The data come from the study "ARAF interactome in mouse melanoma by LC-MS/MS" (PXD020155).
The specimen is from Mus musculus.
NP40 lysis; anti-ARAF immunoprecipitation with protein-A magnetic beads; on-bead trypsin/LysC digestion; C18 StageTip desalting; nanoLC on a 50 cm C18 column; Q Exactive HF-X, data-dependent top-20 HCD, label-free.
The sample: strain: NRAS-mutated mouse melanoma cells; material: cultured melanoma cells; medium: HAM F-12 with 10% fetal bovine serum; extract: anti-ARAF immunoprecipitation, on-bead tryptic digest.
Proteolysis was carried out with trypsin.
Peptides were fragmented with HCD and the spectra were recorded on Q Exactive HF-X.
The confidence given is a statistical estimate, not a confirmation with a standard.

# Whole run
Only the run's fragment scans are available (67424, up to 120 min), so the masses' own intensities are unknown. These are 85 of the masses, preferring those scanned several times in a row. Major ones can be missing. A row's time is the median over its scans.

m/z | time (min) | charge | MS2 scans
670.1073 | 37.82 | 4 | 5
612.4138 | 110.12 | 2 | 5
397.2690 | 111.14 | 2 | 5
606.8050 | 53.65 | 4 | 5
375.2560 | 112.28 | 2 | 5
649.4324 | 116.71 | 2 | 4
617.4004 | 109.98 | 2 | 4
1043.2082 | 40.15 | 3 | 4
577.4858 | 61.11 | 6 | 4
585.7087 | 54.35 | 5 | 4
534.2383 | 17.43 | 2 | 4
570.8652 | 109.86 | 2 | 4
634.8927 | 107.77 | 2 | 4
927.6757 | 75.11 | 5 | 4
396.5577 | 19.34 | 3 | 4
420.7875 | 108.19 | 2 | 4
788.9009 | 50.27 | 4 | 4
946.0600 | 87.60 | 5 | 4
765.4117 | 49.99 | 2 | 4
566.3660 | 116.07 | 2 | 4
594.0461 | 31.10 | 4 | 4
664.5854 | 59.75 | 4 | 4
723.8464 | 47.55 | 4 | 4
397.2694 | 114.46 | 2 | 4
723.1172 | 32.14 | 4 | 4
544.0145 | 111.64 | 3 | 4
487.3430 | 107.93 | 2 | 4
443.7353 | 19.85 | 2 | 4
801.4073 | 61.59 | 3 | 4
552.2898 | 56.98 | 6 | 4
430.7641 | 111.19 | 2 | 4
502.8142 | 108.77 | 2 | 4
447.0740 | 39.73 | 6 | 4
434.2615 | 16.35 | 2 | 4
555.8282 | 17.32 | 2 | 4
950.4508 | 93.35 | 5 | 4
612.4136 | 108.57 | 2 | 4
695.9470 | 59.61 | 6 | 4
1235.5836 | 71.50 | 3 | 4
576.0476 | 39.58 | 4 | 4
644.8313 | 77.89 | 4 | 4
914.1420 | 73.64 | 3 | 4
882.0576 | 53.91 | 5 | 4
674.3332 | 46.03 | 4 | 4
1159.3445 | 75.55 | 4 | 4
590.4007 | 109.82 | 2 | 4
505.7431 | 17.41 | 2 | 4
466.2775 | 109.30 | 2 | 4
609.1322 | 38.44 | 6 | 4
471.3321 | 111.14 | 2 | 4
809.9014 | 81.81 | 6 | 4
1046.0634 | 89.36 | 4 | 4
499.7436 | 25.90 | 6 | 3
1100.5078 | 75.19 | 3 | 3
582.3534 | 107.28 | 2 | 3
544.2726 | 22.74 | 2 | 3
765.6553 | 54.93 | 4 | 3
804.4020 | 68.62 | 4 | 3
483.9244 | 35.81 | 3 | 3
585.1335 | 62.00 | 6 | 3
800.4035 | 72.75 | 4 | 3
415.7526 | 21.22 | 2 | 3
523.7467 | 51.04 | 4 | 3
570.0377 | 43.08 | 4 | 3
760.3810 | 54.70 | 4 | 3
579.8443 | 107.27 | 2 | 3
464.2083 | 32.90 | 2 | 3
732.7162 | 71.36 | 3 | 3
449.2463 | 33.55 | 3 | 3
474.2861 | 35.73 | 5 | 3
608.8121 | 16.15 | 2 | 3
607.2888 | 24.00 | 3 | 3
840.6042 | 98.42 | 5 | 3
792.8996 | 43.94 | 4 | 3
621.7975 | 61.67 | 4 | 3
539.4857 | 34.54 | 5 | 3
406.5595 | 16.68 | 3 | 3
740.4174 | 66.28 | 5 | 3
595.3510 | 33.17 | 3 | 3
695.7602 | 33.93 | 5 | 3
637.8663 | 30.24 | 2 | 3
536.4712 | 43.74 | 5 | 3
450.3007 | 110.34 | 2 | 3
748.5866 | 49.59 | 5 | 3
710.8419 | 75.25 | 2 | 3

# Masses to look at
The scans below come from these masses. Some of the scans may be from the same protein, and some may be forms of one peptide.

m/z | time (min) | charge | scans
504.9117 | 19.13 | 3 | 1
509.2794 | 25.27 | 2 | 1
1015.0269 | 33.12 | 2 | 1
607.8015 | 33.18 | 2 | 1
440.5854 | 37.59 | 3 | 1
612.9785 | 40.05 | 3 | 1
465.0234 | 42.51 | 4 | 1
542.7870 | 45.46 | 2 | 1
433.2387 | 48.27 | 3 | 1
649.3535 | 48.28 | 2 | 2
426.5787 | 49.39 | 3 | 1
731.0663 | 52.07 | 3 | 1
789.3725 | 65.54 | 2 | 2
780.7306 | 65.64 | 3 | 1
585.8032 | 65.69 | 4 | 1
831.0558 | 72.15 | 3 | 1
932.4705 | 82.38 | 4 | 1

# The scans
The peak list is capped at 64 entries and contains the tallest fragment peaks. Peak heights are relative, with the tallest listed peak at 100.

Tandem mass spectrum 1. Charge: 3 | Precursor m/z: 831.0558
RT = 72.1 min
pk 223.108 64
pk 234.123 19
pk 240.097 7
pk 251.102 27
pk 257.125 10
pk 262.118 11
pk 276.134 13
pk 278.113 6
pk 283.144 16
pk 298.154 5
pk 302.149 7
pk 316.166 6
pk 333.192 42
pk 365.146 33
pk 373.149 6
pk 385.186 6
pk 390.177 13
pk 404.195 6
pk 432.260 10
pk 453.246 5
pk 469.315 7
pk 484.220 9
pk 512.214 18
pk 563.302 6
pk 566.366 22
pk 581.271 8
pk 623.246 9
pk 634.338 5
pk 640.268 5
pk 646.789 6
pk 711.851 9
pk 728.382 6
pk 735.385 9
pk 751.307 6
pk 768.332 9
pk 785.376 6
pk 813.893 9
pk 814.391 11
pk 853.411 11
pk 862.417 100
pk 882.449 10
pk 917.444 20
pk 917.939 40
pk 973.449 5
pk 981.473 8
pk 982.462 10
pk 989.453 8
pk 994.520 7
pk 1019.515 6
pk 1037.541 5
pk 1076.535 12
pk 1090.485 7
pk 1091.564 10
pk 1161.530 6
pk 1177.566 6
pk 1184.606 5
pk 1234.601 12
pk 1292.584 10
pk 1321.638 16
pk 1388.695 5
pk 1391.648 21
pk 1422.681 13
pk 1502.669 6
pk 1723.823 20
Candidate: SYNFQQPGFTSGTGHFTAMVWK
How sure: 99%
Not ruled out: none found
Protein: Golgi-associated plant pathogenesis-related protein 1 (Glipr2, Q9CYL5)
Marked peaks: 223.108: a2 | 234.123: internal NF-CO | 251.102: b2 | 257.125: internal QQ | 262.118: internal NF | 276.134: internal FQ | 278.113: internal YN | 302.149: internal PGF | 316.166: y2-NH3 | 333.192: y2 | 365.146: b3 | 390.177: internal NFQ | 404.195: internal FQQ | 432.260: y3 | 484.220: a4 | 512.214: b4 | 563.302: y4 | 623.246: b5-NH3 | 634.338: y5 | 640.268: b5 | 711.851: y13(2+) | 735.385: y6 | 751.307: b6-NH3 | 768.332: b6 | 785.376: y14(2+) | 813.893: y15(2+) | 814.391: y15(2+) M+1 | 853.411: y16-H2O(2+) | 862.417: y16(2+) | 882.449: y7 | 917.444: y17-H2O(2+) | 917.939: y17-NH3(2+) | 981.473: y18-H2O(2+) | 1019.515: y8 | 1076.535: y9 | 1234.601: y11 | 1321.638: y12 | 1422.681: y13 | 1723.823: y16

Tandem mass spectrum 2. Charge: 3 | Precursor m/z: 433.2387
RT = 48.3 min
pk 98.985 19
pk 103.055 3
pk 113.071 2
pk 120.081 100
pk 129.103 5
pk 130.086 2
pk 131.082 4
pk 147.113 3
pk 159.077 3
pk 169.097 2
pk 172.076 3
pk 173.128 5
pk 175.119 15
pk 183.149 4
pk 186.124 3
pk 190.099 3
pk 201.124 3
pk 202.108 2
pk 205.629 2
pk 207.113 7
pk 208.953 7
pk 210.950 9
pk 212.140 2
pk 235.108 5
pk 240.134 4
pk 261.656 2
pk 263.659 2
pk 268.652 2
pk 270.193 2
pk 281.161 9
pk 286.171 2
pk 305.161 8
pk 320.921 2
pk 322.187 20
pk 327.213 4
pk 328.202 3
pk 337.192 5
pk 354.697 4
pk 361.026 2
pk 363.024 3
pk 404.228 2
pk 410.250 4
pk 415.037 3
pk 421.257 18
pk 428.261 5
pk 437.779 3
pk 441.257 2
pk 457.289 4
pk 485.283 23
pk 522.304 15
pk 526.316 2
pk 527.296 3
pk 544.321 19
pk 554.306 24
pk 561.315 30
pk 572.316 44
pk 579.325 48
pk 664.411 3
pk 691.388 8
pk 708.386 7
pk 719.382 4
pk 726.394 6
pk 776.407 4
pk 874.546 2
Candidate: RIGTGSFGTVFR
How sure: 99%
Not ruled out: none found
Protein: Serine/threonine-protein kinase A-Raf (Araf, P04627)
Marked peaks: 120.081: immonium F | 131.082: internal GT-CO | 159.077: internal GT | 173.128: internal TV-CO | 175.119: y1 | 201.124: internal TV | 205.629: b4-H2O(2+) | 207.113: internal SF-CO | 235.108: internal SF | 261.656: y4(2+) | 270.193: b2 | 281.161: y5-H2O(2+) | 305.161: y2-NH3 | 322.187: y2 | 327.213: b3 | 354.697: y6-H2O(2+) | 404.228: y3-NH3 | 410.250: b4-H2O | 421.257: y3 | 428.261: b4 | 457.289: a5 | 485.283: b5 | 522.304: y4 | 544.321: a6 | 554.306: b6-H2O | 561.315: y5-H2O | 572.316: b6 | 579.325: y5 | 691.388: a7 | 708.386: y6-H2O | 719.382: b7 | 726.394: y6 | 776.407: b8

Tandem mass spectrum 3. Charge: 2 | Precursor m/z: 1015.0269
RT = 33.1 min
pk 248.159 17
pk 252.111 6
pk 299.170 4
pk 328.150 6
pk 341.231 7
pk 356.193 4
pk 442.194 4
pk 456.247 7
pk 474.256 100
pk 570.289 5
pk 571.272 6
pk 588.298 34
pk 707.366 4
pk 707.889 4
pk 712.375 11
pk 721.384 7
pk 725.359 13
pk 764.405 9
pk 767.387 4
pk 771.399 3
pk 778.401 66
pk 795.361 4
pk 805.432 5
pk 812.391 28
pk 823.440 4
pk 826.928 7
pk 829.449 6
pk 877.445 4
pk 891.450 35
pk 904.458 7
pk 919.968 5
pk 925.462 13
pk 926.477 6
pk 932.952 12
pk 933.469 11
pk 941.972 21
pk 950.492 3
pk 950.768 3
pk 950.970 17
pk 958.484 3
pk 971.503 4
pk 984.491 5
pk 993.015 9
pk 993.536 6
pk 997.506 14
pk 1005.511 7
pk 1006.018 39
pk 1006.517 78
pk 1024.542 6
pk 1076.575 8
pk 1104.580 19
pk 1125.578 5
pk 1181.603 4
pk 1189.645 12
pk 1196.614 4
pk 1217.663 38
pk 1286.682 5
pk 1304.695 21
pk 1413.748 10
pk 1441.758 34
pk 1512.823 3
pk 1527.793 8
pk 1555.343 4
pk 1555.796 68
Candidate: LARASGNYATVISHNPETK
How sure: 99%
Not ruled out: none found
Protein: Large ribosomal subunit protein uL2 (Rpl8, P62918)
Marked peaks: 248.159: y2 | 252.111: internal HN | 328.150: internal PET | 341.231: b3 | 442.194: internal NPET | 456.247: y4-H2O | 474.256: y4 | 570.289: y5-H2O | 571.272: y5-NH3 | 588.298: y5 | 712.375: b14-H2O(2+) | 721.384: b14(2+) | 725.359: y6 | 778.401: b15(2+) | 795.361: y7-NH3 | 812.391: y7 | 826.928: b16(2+) | 891.450: b17(2+) | 904.458: b9 | 933.469: b18-NH3(2+) | 941.972: b18(2+) | 958.484: y18(2+) | 1005.511: b10 | 1006.018: precursor-H2O(2+) | 1006.517: precursor-NH3(2+) | 1024.542: y9 | 1104.580: b11 | 1217.663: b12 | 1286.682: b13-H2O | 1304.695: b13 | 1441.758: b14 | 1527.793: a15 | 1555.796: b15

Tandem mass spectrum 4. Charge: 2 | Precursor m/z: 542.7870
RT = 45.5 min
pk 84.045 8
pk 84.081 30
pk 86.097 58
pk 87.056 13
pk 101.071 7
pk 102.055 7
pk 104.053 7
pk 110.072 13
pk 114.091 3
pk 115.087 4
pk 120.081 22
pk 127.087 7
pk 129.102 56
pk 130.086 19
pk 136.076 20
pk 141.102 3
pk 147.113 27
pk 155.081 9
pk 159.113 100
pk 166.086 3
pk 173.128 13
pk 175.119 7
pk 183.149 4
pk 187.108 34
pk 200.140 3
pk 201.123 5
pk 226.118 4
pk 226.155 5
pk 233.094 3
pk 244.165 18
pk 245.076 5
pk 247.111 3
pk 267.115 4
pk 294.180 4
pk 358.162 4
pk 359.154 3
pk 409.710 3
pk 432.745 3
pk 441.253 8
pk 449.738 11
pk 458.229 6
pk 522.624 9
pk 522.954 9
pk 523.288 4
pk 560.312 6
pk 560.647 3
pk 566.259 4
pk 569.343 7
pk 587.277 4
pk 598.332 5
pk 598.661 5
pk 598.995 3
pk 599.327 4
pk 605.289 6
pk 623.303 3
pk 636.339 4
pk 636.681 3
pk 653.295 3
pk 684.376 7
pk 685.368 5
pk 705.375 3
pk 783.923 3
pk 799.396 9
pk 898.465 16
Candidate: SVVDDKFFK
How sure: 99%
Not ruled out: none found
Protein: U3 small nucleolar ribonucleoprotein protein MPP10 (Mphosph10, Q810V0)
Marked peaks: 84.081: immonium K-NH3 | 120.081: immonium F | 129.102: y1-H2O | 130.086: y1-NH3 | 147.113: y1 | 159.113: a2 | 187.108: b2 | 294.180: y2 | 359.154: internal DDK | 441.253: y3 | 449.738: y7(2+) | 569.343: y4 | 684.376: y5 | 799.396: y6 | 898.465: y7

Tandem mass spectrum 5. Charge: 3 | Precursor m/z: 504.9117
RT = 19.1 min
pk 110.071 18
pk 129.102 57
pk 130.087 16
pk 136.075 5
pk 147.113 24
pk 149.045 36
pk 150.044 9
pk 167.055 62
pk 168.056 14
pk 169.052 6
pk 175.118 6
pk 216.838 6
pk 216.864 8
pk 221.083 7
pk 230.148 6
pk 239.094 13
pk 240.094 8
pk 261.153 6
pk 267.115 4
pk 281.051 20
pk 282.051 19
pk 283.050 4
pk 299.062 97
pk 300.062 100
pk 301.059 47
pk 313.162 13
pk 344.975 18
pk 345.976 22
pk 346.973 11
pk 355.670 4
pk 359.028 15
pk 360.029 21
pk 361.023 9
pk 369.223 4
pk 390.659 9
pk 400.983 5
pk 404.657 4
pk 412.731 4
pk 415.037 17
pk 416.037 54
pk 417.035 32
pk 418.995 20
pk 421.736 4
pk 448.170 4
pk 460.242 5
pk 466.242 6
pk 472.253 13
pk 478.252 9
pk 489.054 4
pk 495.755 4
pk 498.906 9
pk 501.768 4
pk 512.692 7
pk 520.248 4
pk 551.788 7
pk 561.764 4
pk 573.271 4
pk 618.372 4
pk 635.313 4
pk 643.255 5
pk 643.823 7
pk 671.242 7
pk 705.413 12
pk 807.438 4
Candidate: RSS[+79.9663]PYHSELTKK
How sure: 70%
Not ruled out: RS[+79.9663]SPYHSELTKK (15%)
Positional isomers that this scan does not fully resolve.
Protein: Protein SREK1IP1 (Srek1ip1, Q4V9W2)
Marked peaks, assuming the first: 110.071: immonium H | 129.102: y1-H2O | 130.087: y1-NH3 | 136.075: immonium Y | 147.113: y1 | 313.162: b3-H3PO4 | 355.670: b6-H3PO4(2+) | 404.657: b6(2+) | 412.731: y7-H2O(2+) | 421.736: y7(2+) | 448.170: b7(2+) | 472.253: precursor-H3PO4(3+) | 498.906: precursor-H2O(3+) | 512.692: b8(2+) | 520.248: b9-H3PO4(2+) | 551.788: y9(2+) | 573.271: b5-H3PO4 | 618.372: y5 | 643.255: a5 | 671.242: b5 | 705.413: y6

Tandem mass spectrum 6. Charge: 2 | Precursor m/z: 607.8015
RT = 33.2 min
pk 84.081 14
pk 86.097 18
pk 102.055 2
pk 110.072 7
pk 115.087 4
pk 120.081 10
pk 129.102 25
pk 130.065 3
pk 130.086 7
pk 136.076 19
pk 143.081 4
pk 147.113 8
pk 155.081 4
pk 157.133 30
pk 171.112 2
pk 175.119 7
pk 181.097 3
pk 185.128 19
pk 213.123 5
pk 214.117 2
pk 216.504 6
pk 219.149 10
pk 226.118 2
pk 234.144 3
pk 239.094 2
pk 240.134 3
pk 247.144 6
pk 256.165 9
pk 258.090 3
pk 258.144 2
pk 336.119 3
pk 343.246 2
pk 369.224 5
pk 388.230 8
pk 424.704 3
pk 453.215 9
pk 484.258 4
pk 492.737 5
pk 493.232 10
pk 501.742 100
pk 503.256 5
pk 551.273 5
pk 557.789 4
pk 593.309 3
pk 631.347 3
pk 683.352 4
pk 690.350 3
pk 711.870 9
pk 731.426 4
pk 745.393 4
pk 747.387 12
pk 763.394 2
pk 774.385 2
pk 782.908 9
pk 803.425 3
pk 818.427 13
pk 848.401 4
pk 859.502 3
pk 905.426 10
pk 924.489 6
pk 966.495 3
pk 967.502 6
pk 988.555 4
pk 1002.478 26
Candidate: [+42.0106]-AVPGCNKDNVR
How sure: 99%
Not ruled out: none found
Protein: Protein SREK1IP1 (Srek1ip1, Q4V9W2)
Marked peaks: 84.081: immonium K-NH3 | 155.081: internal PG | 175.119: y1 | 185.128: a2 | 213.123: b2 | 214.117: internal NV | 258.090: internal PGC | 388.230: y3 | 424.704: y7(2+) | 453.215: y8(2+) | 492.737: y9-H2O(2+) | 493.232: y9-NH3(2+) | 501.742: y9(2+) | 503.256: y4 | 551.273: y10(2+) | 631.347: y5 | 745.393: y6 | 848.401: y7 | 905.426: y8 | 1002.478: y9

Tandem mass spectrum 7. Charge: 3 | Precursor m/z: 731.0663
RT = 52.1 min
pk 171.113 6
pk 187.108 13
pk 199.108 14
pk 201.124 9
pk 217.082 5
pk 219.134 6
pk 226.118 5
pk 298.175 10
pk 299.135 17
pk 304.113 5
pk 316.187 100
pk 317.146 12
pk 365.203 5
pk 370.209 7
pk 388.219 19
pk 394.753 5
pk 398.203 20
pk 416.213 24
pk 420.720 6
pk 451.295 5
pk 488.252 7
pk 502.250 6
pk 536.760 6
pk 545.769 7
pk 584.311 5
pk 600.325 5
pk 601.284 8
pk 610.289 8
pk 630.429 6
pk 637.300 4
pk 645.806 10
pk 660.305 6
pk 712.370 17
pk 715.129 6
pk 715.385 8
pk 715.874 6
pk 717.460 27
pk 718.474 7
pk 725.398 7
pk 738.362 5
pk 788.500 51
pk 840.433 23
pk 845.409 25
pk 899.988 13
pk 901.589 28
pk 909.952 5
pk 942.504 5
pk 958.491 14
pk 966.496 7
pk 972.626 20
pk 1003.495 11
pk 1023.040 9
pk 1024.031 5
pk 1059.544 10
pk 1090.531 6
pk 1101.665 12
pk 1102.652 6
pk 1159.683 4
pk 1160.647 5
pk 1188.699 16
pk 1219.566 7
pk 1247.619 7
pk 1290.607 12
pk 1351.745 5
Candidate: LNREAQQYSEALASTRILK
How sure: 99%
Not ruled out: none found
Protein: Golgi-associated plant pathogenesis-related protein 1 (Glipr2, Q9CYL5)
Marked peaks: 217.082: internal SE | 394.753: y7(2+) | 420.720: b7(2+) | 451.295: y8(2+) | 502.250: b8(2+) | 536.760: b9-H2O(2+) | 545.769: b9(2+) | 584.311: b5 | 601.284: b10-H2O(2+) | 610.289: b10(2+) | 630.429: y5 | 637.300: b11-NH3(2+) | 645.806: b11(2+) | 712.370: b6 | 717.460: y6 | 725.398: precursor-NH3(3+) | 788.500: y7 | 840.433: b7 | 901.589: y8 | 909.952: b16(2+) | 966.496: b17(2+) | 972.626: y9 | 1003.495: b8 | 1023.040: b18(2+) | 1090.531: b9 | 1101.665: y10 | 1188.699: y11 | 1219.566: b10 | 1290.607: b11 | 1351.745: y12

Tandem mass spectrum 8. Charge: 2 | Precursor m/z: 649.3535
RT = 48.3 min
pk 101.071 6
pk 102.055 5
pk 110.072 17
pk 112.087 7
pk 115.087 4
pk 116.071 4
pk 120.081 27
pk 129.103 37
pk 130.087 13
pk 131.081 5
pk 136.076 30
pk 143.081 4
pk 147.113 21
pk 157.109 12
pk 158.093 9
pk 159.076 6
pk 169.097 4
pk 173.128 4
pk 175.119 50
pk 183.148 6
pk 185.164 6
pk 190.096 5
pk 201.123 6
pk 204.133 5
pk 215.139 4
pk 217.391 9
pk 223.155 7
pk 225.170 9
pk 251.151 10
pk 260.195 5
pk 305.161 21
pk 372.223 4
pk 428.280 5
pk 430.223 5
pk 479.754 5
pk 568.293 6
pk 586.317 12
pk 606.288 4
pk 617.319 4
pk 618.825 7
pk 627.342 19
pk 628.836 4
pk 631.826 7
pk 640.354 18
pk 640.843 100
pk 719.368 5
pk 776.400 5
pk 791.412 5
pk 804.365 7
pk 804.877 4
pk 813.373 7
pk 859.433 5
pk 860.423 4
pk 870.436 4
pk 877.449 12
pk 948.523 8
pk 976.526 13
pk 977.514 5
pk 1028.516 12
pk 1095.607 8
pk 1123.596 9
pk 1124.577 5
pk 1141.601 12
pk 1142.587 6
Candidate: RIGTGSFGTVFR
How sure: 99%
Not ruled out: none found
Protein: Serine/threonine-protein kinase A-Raf (Araf, P04627)
Marked peaks: 112.087: immonium R-NH3 | 120.081: immonium F | 131.081: internal GT-CO | 157.109: y1-H2O | 158.093: y1-NH3 | 159.076: internal GT | 173.128: internal TV-CO | 175.119: y1 | 201.123: internal TV | 305.161: y2-NH3 | 430.223: b9-H2O(2+) | 479.754: b10-H2O(2+) | 640.354: precursor-H2O(2+) | 640.843: precursor-NH3(2+) | 776.400: b8 | 859.433: b9-H2O | 860.423: b9-NH3 | 870.436: y8 | 877.449: b9 | 948.523: a10 | 976.526: b10 | 1028.516: y10 | 1123.596: b11 | 1124.577: y11-NH3 | 1141.601: y11

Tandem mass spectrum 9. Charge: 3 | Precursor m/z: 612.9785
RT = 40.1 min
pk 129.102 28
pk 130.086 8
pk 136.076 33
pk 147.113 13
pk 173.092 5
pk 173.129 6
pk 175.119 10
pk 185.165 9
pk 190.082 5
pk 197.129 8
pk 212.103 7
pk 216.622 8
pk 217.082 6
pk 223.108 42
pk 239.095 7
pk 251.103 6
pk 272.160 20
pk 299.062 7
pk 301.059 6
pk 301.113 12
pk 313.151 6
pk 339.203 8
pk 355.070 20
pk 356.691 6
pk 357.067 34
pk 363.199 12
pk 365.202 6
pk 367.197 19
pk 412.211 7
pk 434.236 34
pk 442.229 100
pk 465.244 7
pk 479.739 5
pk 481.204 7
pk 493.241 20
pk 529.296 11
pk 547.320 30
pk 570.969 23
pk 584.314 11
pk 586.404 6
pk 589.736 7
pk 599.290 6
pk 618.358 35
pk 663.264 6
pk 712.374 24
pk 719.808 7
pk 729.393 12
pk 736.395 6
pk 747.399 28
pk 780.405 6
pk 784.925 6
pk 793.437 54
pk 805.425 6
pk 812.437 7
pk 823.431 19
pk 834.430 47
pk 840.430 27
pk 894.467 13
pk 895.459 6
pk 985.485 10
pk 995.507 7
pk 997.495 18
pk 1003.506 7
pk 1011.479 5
Against scan 7, this peptide measures about 354.26 Da lighter. Recurring here: scan 7's b5, b6 and b7. Shifted by that mass: that scan's y6 to 363.199 (y3 here), y7 to 434.236 (y4 here), y8 to 547.320 (y5 here), y9 to 618.358 (y6 here), y10 to 747.399 (y7 here).
Candidate: LNREAQQYSEALASTR
How sure: 99%
Not ruled out: none found
Protein: Golgi-associated plant pathogenesis-related protein 1 (Glipr2, Q9CYL5)
Marked peaks: 136.076: immonium Y | 175.119: y1 | 272.160: internal LAS | 356.691: b6(2+) | 363.199: y3 | 365.202: y7-H2O(2+) | 412.211: b7-NH3(2+) | 434.236: y4 | 493.241: b8-H2O(2+) | 547.320: y5 | 584.314: b5 | 618.358: y6 | 712.374: b6 | 729.393: y7-H2O | 747.399: y7 | 812.437: a7 | 834.430: y8 | 840.430: b7 | 985.485: b8-H2O | 997.495: y9

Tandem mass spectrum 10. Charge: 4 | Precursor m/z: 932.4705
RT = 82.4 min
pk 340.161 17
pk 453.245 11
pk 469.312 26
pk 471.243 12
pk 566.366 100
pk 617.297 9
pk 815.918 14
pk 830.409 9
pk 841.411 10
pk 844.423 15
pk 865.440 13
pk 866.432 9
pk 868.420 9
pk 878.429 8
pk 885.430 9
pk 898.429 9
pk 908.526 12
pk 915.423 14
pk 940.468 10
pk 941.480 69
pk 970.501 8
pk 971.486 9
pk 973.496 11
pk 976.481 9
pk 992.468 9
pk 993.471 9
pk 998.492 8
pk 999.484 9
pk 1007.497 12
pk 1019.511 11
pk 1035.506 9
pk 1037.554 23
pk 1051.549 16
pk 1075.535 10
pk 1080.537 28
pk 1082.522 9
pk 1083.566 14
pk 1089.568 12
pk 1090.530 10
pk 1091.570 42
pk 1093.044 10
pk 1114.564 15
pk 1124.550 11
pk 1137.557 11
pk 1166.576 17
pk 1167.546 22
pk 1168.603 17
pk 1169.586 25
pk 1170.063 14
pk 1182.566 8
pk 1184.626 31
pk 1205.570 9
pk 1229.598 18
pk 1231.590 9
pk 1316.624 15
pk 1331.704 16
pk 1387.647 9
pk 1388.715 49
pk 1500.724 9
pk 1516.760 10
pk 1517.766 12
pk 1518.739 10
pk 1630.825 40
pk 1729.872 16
Candidate: ASASDGSSFVVARYFPAGNIVNQGFFEENVPPPKK
How sure: 90%
Not ruled out: none found
Protein: Golgi-associated plant pathogenesis-related protein 1 (Glipr2, Q9CYL5)
Marked peaks: 340.161: internal PAGN | 453.245: internal PAGNI | 469.312: y4 | 566.366: y5 | 815.918: y14(2+) | 865.440: y15(2+) | 908.526: y8 | 970.501: y17-NH3(2+) | 999.484: b20(2+) | 1037.554: y9 | 1091.570: y20(2+) | 1137.557: y31(3+) | 1166.576: y32(3+) | 1170.063: b23(2+) | 1184.626: y10 | 1331.704: y11 | 1388.715: y12 | 1516.760: y13 | 1517.766: y13 M+1 | 1630.825: y14 | 1729.872: y15

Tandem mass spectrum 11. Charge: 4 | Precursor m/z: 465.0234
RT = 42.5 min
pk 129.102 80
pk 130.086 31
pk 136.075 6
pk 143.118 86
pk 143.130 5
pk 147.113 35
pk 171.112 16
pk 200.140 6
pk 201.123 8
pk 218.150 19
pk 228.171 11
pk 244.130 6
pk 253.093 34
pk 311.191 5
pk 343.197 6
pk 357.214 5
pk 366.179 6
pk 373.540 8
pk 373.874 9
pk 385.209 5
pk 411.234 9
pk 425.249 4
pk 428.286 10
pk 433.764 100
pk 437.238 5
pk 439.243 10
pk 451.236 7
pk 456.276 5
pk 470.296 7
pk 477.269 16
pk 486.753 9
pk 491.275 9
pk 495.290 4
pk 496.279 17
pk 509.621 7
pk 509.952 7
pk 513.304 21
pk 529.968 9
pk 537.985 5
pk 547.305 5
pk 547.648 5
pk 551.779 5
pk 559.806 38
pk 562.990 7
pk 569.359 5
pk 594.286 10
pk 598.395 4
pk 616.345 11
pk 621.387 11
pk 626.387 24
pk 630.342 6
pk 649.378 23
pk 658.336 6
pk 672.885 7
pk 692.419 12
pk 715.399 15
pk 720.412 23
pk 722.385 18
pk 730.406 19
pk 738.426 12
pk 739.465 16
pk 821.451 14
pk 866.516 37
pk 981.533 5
Candidate: GIVKDIIHDPGRGAPLAK
How sure: 99%
Not ruled out: none found
Protein: Large ribosomal subunit protein uL2 (Rpl8, P62918)
Marked peaks: 129.102: y1-H2O | 130.086: y1-NH3 | 143.118: a2 | 147.113: y1 | 171.112: b2 | 200.140: y2-H2O | 201.123: y2-NH3 | 218.150: y2 | 228.171: internal VK | 244.130: internal KD | 253.093: internal HD | 343.197: internal VKD | 357.214: internal KDI | 366.179: internal IHD | 373.540: y11(3+) | 373.874: y11(3+) M+1 | 411.234: y12(3+) | 425.249: y9-NH3(2+) | 428.286: y4 | 433.764: y9(2+) | 439.243: internal PGRGA | 470.296: internal KDII | 477.269: b14(3+) | 491.275: y10(2+) | 495.290: b5-H2O | 496.279: b9(2+) | 509.621: b15(3+) | 509.952: b15(3+) M+1 | 513.304: b5 | 529.968: y15(3+) | 547.305: b16(3+) | 559.806: y11(2+) | 562.990: y16(3+) | 598.395: a6 | 616.345: y12(2+) | 626.387: b6 | 672.885: y13(2+) | 715.399: b14(2+) | 730.406: y14(2+) | 739.465: b7 | 866.516: y9 | 981.533: y10

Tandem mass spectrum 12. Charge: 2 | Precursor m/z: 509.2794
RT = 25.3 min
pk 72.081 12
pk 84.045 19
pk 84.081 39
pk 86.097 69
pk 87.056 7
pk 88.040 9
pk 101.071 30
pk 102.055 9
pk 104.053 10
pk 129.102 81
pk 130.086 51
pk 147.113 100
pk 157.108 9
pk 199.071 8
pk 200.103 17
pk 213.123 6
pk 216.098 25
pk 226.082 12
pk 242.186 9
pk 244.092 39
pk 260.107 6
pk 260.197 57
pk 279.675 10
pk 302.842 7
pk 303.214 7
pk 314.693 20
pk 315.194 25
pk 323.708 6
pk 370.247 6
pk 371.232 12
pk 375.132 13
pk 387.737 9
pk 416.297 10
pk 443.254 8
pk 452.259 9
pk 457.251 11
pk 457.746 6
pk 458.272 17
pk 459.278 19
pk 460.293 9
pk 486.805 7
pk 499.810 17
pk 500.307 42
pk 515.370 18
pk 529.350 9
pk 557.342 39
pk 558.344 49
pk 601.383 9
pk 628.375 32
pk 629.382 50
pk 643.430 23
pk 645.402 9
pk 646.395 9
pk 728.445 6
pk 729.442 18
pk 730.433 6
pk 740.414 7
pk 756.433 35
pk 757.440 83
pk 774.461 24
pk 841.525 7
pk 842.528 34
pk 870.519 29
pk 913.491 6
Candidate: NEMQVLRK
How sure: 99%
Not ruled out: none found
Protein: Serine/threonine-protein kinase A-Raf (Araf, P04627)
Marked peaks: 72.081: immonium V | 84.045: immonium E-H2O | 84.081: immonium K-NH3 | 86.097: immonium L/I | 87.056: a1 | 101.071: immonium Q | 102.055: immonium E | 104.053: immonium M | 129.102: y1-H2O | 130.086: y1-NH3 | 147.113: y1 | 216.098: a2 | 226.082: b2-H2O | 244.092: b2 | 303.214: y2 | 375.132: b3 | 387.737: y6(2+) | 416.297: y3 | 443.254: y7-H2O(2+) | 452.259: y7(2+) | 515.370: y4 | 643.430: y5 | 757.440: y6-NH3 | 774.461: y6

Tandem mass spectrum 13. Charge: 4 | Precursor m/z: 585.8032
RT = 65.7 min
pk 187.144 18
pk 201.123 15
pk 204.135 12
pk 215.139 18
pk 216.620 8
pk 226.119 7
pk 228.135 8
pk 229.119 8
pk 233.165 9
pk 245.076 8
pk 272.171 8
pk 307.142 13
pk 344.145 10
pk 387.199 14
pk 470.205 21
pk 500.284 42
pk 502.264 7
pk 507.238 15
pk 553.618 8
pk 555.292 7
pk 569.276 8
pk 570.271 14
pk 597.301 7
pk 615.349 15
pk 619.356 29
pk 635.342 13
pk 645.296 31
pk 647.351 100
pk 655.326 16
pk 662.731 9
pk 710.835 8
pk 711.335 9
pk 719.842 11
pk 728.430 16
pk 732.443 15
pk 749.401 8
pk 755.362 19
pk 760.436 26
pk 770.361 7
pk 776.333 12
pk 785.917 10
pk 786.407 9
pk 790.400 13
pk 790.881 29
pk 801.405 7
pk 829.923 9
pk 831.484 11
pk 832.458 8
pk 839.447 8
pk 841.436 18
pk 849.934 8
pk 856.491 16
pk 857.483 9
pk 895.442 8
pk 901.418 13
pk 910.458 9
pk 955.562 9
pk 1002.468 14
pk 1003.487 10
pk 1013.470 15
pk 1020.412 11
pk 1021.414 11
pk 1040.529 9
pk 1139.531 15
Candidate: RTELFIAAEGIHTGQFVYCGK
How sure: 99%
Not ruled out: none found
Protein: Large ribosomal subunit protein uL2 (Rpl8, P62918)
Marked peaks: 204.135: y2 | 307.142: y3 | 387.199: b3 | 470.205: y4 | 500.284: b4 | 569.276: y5 | 570.271: y10(2+) | 619.356: a5 | 647.351: b5 | 655.326: y12(2+) | 710.835: y13-H2O(2+) | 711.335: y13-NH3(2+) | 719.842: y13(2+) | 732.443: a6 | 755.362: y14(2+) | 760.436: b6 | 790.881: y15(2+) | 901.418: y8 | 1002.468: y9 | 1139.531: y10

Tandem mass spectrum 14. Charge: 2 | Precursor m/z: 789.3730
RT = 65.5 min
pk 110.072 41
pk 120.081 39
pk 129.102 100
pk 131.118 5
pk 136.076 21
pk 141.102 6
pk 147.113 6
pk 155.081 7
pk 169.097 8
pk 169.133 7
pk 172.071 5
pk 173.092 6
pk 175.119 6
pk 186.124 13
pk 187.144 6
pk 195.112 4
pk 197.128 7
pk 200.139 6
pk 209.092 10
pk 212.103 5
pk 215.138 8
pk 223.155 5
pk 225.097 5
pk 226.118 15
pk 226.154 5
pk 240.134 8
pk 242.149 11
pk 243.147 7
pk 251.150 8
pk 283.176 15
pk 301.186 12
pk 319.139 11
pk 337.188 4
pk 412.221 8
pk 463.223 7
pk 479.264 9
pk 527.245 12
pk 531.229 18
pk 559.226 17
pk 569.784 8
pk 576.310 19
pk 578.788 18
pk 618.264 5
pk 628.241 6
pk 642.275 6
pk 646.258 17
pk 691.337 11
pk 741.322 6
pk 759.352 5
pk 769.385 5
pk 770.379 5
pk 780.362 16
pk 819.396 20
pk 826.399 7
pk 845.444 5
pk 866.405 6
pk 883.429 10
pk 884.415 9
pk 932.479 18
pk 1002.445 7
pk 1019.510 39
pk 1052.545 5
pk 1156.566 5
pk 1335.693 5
Candidate: [-17.0265]-QFYHSIQDLSGGSR
How sure: 99%
Not ruled out: none found
Protein: Serine/threonine-protein kinase A-Raf (Araf, P04627)
Marked peaks: 110.072: immonium H | 120.081: immonium F | 136.076: immonium Y | 175.119: y1 | 225.097: internal HS | 242.149: internal IQ | 463.223: y5 | 559.226: b4 | 569.784: y11-H2O(2+) | 576.310: y6 | 578.788: y11(2+) | 618.264: a5 | 646.258: b5 | 691.337: y7 | 759.352: b6 | 780.362: precursor-H2O(2+) | 819.396: y8 | 932.479: y9 | 1019.510: y10 | 1156.566: y11

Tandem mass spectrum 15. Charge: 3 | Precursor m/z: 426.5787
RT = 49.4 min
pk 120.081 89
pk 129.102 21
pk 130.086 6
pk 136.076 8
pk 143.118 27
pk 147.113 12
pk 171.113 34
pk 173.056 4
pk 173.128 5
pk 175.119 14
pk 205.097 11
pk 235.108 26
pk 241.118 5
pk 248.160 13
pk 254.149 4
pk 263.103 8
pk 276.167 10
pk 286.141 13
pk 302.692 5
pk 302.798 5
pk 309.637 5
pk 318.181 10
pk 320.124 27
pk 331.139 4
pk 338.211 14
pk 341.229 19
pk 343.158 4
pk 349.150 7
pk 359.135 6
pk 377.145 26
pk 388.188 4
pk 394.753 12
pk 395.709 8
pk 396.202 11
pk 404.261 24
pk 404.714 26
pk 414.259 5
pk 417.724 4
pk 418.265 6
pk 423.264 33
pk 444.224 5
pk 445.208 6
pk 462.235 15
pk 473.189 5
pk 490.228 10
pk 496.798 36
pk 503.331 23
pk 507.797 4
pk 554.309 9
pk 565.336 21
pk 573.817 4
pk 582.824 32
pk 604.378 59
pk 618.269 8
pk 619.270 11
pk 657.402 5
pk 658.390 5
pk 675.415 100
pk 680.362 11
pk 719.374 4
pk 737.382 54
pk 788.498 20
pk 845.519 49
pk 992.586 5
Candidate: IGDFGLATVKTR
How sure: 99%
Not ruled out: none found
Protein: Serine/threonine-protein kinase A-Raf (Araf, P04627)
Marked peaks: 120.081: immonium F | 143.118: a2 | 171.113: b2 | 173.056: internal GD | 175.119: y1 | 205.097: internal FG | 235.108: internal DF-CO | 263.103: internal DF | 276.167: y2 | 286.141: b3 | 302.692: y5(2+) | 318.181: internal FGL | 320.124: internal GDF | 338.211: y6(2+) | 377.145: internal GDFG | 394.753: y7(2+) | 404.261: y3 | 414.259: y8-H2O(2+) | 423.264: y8(2+) | 462.235: a5 | 490.228: b5 | 496.798: y9(2+) | 503.331: y4 | 554.309: y10(2+) | 573.817: y11-H2O(2+) | 582.824: y11(2+) | 604.378: y5 | 657.402: y6-H2O | 658.390: y6-NH3 | 675.415: y6 | 788.498: y7 | 845.519: y8 | 992.586: y9

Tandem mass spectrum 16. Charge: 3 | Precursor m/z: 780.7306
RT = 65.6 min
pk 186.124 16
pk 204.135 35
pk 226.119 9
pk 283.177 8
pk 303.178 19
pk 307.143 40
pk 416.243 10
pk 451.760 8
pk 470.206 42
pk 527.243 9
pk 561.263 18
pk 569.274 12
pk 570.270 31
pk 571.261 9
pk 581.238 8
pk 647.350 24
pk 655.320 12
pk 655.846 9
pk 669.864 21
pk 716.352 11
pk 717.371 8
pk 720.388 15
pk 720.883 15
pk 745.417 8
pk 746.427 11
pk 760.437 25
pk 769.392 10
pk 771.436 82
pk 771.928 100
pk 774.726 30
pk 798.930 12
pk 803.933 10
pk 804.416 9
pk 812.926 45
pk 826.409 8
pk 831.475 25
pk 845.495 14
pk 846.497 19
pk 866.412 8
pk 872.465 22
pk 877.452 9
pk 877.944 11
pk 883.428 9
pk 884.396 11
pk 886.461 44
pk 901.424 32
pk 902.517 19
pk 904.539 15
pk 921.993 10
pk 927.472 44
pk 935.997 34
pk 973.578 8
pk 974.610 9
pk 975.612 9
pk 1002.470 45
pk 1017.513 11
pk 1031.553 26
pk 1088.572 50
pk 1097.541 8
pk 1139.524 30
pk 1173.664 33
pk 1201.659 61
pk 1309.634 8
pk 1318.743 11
The same neutral mass as scan 13, in a different charge state and at about the same time. Shared peaks include that scan's y3, y4, y5, y8, y9, y10, y10(2+) and y12(2+).
Candidate: RTELFIAAEGIHTGQFVYCGK
How sure: 99%
Not ruled out: none found
Protein: Large ribosomal subunit protein uL2 (Rpl8, P62918)
Marked peaks: 186.124: y2-H2O | 204.135: y2 | 307.143: y3 | 416.243: b7(2+) | 451.760: b8(2+) | 470.206: y4 | 561.263: y10-H2O(2+) | 569.274: y5 | 570.270: y10(2+) | 647.350: b5 | 655.320: y12(2+) | 669.864: b12(2+) | 716.352: y6 | 720.388: b13(2+) | 720.883: b13(2+) M+1 | 760.437: b6 | 774.726: precursor-H2O(3+) | 803.933: b15-H2O(2+) | 804.416: b15-NH3(2+) | 812.926: b15(2+) | 831.475: b7 | 877.452: b16-H2O(2+) | 877.944: b16-NH3(2+) | 884.396: y8-NH3 | 886.461: b16(2+) | 901.424: y8 | 902.517: b8 | 927.472: b17-NH3(2+) | 935.997: b17(2+) | 1002.470: y9 | 1017.513: b18(2+) | 1031.553: b9 | 1088.572: b10 | 1097.541: b20(2+) | 1139.524: y10 | 1173.664: a11 | 1201.659: b11 | 1309.634: y12

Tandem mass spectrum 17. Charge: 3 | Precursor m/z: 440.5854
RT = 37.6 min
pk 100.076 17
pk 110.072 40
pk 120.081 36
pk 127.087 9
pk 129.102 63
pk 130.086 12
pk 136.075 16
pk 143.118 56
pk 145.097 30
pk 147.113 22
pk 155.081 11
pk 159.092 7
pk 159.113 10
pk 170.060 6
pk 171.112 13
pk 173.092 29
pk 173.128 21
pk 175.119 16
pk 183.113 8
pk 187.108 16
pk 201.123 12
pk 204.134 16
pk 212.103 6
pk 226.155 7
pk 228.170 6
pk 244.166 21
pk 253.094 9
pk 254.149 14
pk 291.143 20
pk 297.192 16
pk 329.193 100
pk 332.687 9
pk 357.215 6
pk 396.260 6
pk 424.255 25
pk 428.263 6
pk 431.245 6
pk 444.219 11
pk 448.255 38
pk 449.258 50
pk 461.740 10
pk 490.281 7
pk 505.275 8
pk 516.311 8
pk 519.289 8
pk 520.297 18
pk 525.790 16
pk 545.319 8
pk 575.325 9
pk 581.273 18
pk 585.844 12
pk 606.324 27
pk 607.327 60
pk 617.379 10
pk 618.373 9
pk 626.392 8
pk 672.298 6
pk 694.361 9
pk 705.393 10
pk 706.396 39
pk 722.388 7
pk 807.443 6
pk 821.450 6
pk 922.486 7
Relative to scan 11, this peptide measures about 537.33 Da lighter. Shared peaks include scan 11's b2 and b6. Moved by the same mass, divided by the ion's charge: that scan's y9 to 329.193 (y3 here), y11(2+) to 291.143 (y5(2+) here), y14(2+) to 461.740 (y8(2+) here).
Candidate: GIVKDIIHDPGR
How sure: 99%
Not ruled out: none found
Protein: Large ribosomal subunit protein uL2 (Rpl8, P62918)
Marked peaks: 110.072: immonium H | 143.118: a2 | 171.112: b2 | 175.119: y1 | 291.143: y5(2+) | 329.193: y3 | 357.215: internal KDI | 444.219: y4 | 461.740: y8(2+) | 525.790: y9(2+) | 575.325: y10(2+) | 581.273: y5 | 626.392: b6 | 694.361: y6 | 807.443: y7

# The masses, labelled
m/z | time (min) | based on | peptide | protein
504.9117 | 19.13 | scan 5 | RSS[+79.9663]PYHSELTKK (site uncertain) | Srek1ip1
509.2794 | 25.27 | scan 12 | NEMQVLRK | Araf
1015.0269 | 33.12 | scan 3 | LARASGNYATVISHNPETK | Rpl8
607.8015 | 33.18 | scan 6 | [+42.0106]-AVPGCNKDNVR | Srek1ip1
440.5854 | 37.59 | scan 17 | GIVKDIIHDPGR | Rpl8
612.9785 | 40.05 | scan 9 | LNREAQQYSEALASTR | Glipr2
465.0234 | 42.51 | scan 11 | GIVKDIIHDPGRGAPLAK | Rpl8
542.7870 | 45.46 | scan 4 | SVVDDKFFK | Mphosph10
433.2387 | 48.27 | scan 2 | RIGTGSFGTVFR | Araf
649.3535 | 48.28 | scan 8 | RIGTGSFGTVFR | Araf
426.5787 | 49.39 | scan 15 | IGDFGLATVKTR | Araf
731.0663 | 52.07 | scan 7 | LNREAQQYSEALASTRILK | Glipr2
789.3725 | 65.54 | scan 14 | [-17.0265]-QFYHSIQDLSGGSR | Araf
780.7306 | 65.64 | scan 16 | RTELFIAAEGIHTGQFVYCGK | Rpl8
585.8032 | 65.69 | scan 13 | RTELFIAAEGIHTGQFVYCGK | Rpl8
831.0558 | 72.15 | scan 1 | SYNFQQPGFTSGTGHFTAMVWK | Glipr2
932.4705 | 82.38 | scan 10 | ASASDGSSFVVARYFPAGNIVNQGFFEENVPPPKK | Glipr2

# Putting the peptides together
- Scans 1, 7, 9 and 10: 4 peptides of Golgi-associated plant pathogenesis-related protein 1 (Glipr2, Q9CYL5). These scans cover residues 35-53, 89-110 and 120-154 of its 154 residues.
- Scans 2, 8, 12, 14 and 15: 4 peptides of Serine/threonine-protein kinase A-Raf (Araf, P04627). These scans cover residues 153-166, 313-324, 351-358 and 443-454 of its 604 residues.
- Scans 3, 11, 13, 16 and 17: 4 peptides of Large ribosomal subunit protein uL2 (Rpl8, P62918). These scans cover residues 43-60, 72-92 and 126-144 of its 257 residues.
- Scans 5 and 6: 2 peptides of Protein SREK1IP1 (Srek1ip1, Q4V9W2). These scans cover residues 2-12 and 142-153 of its 153 residues.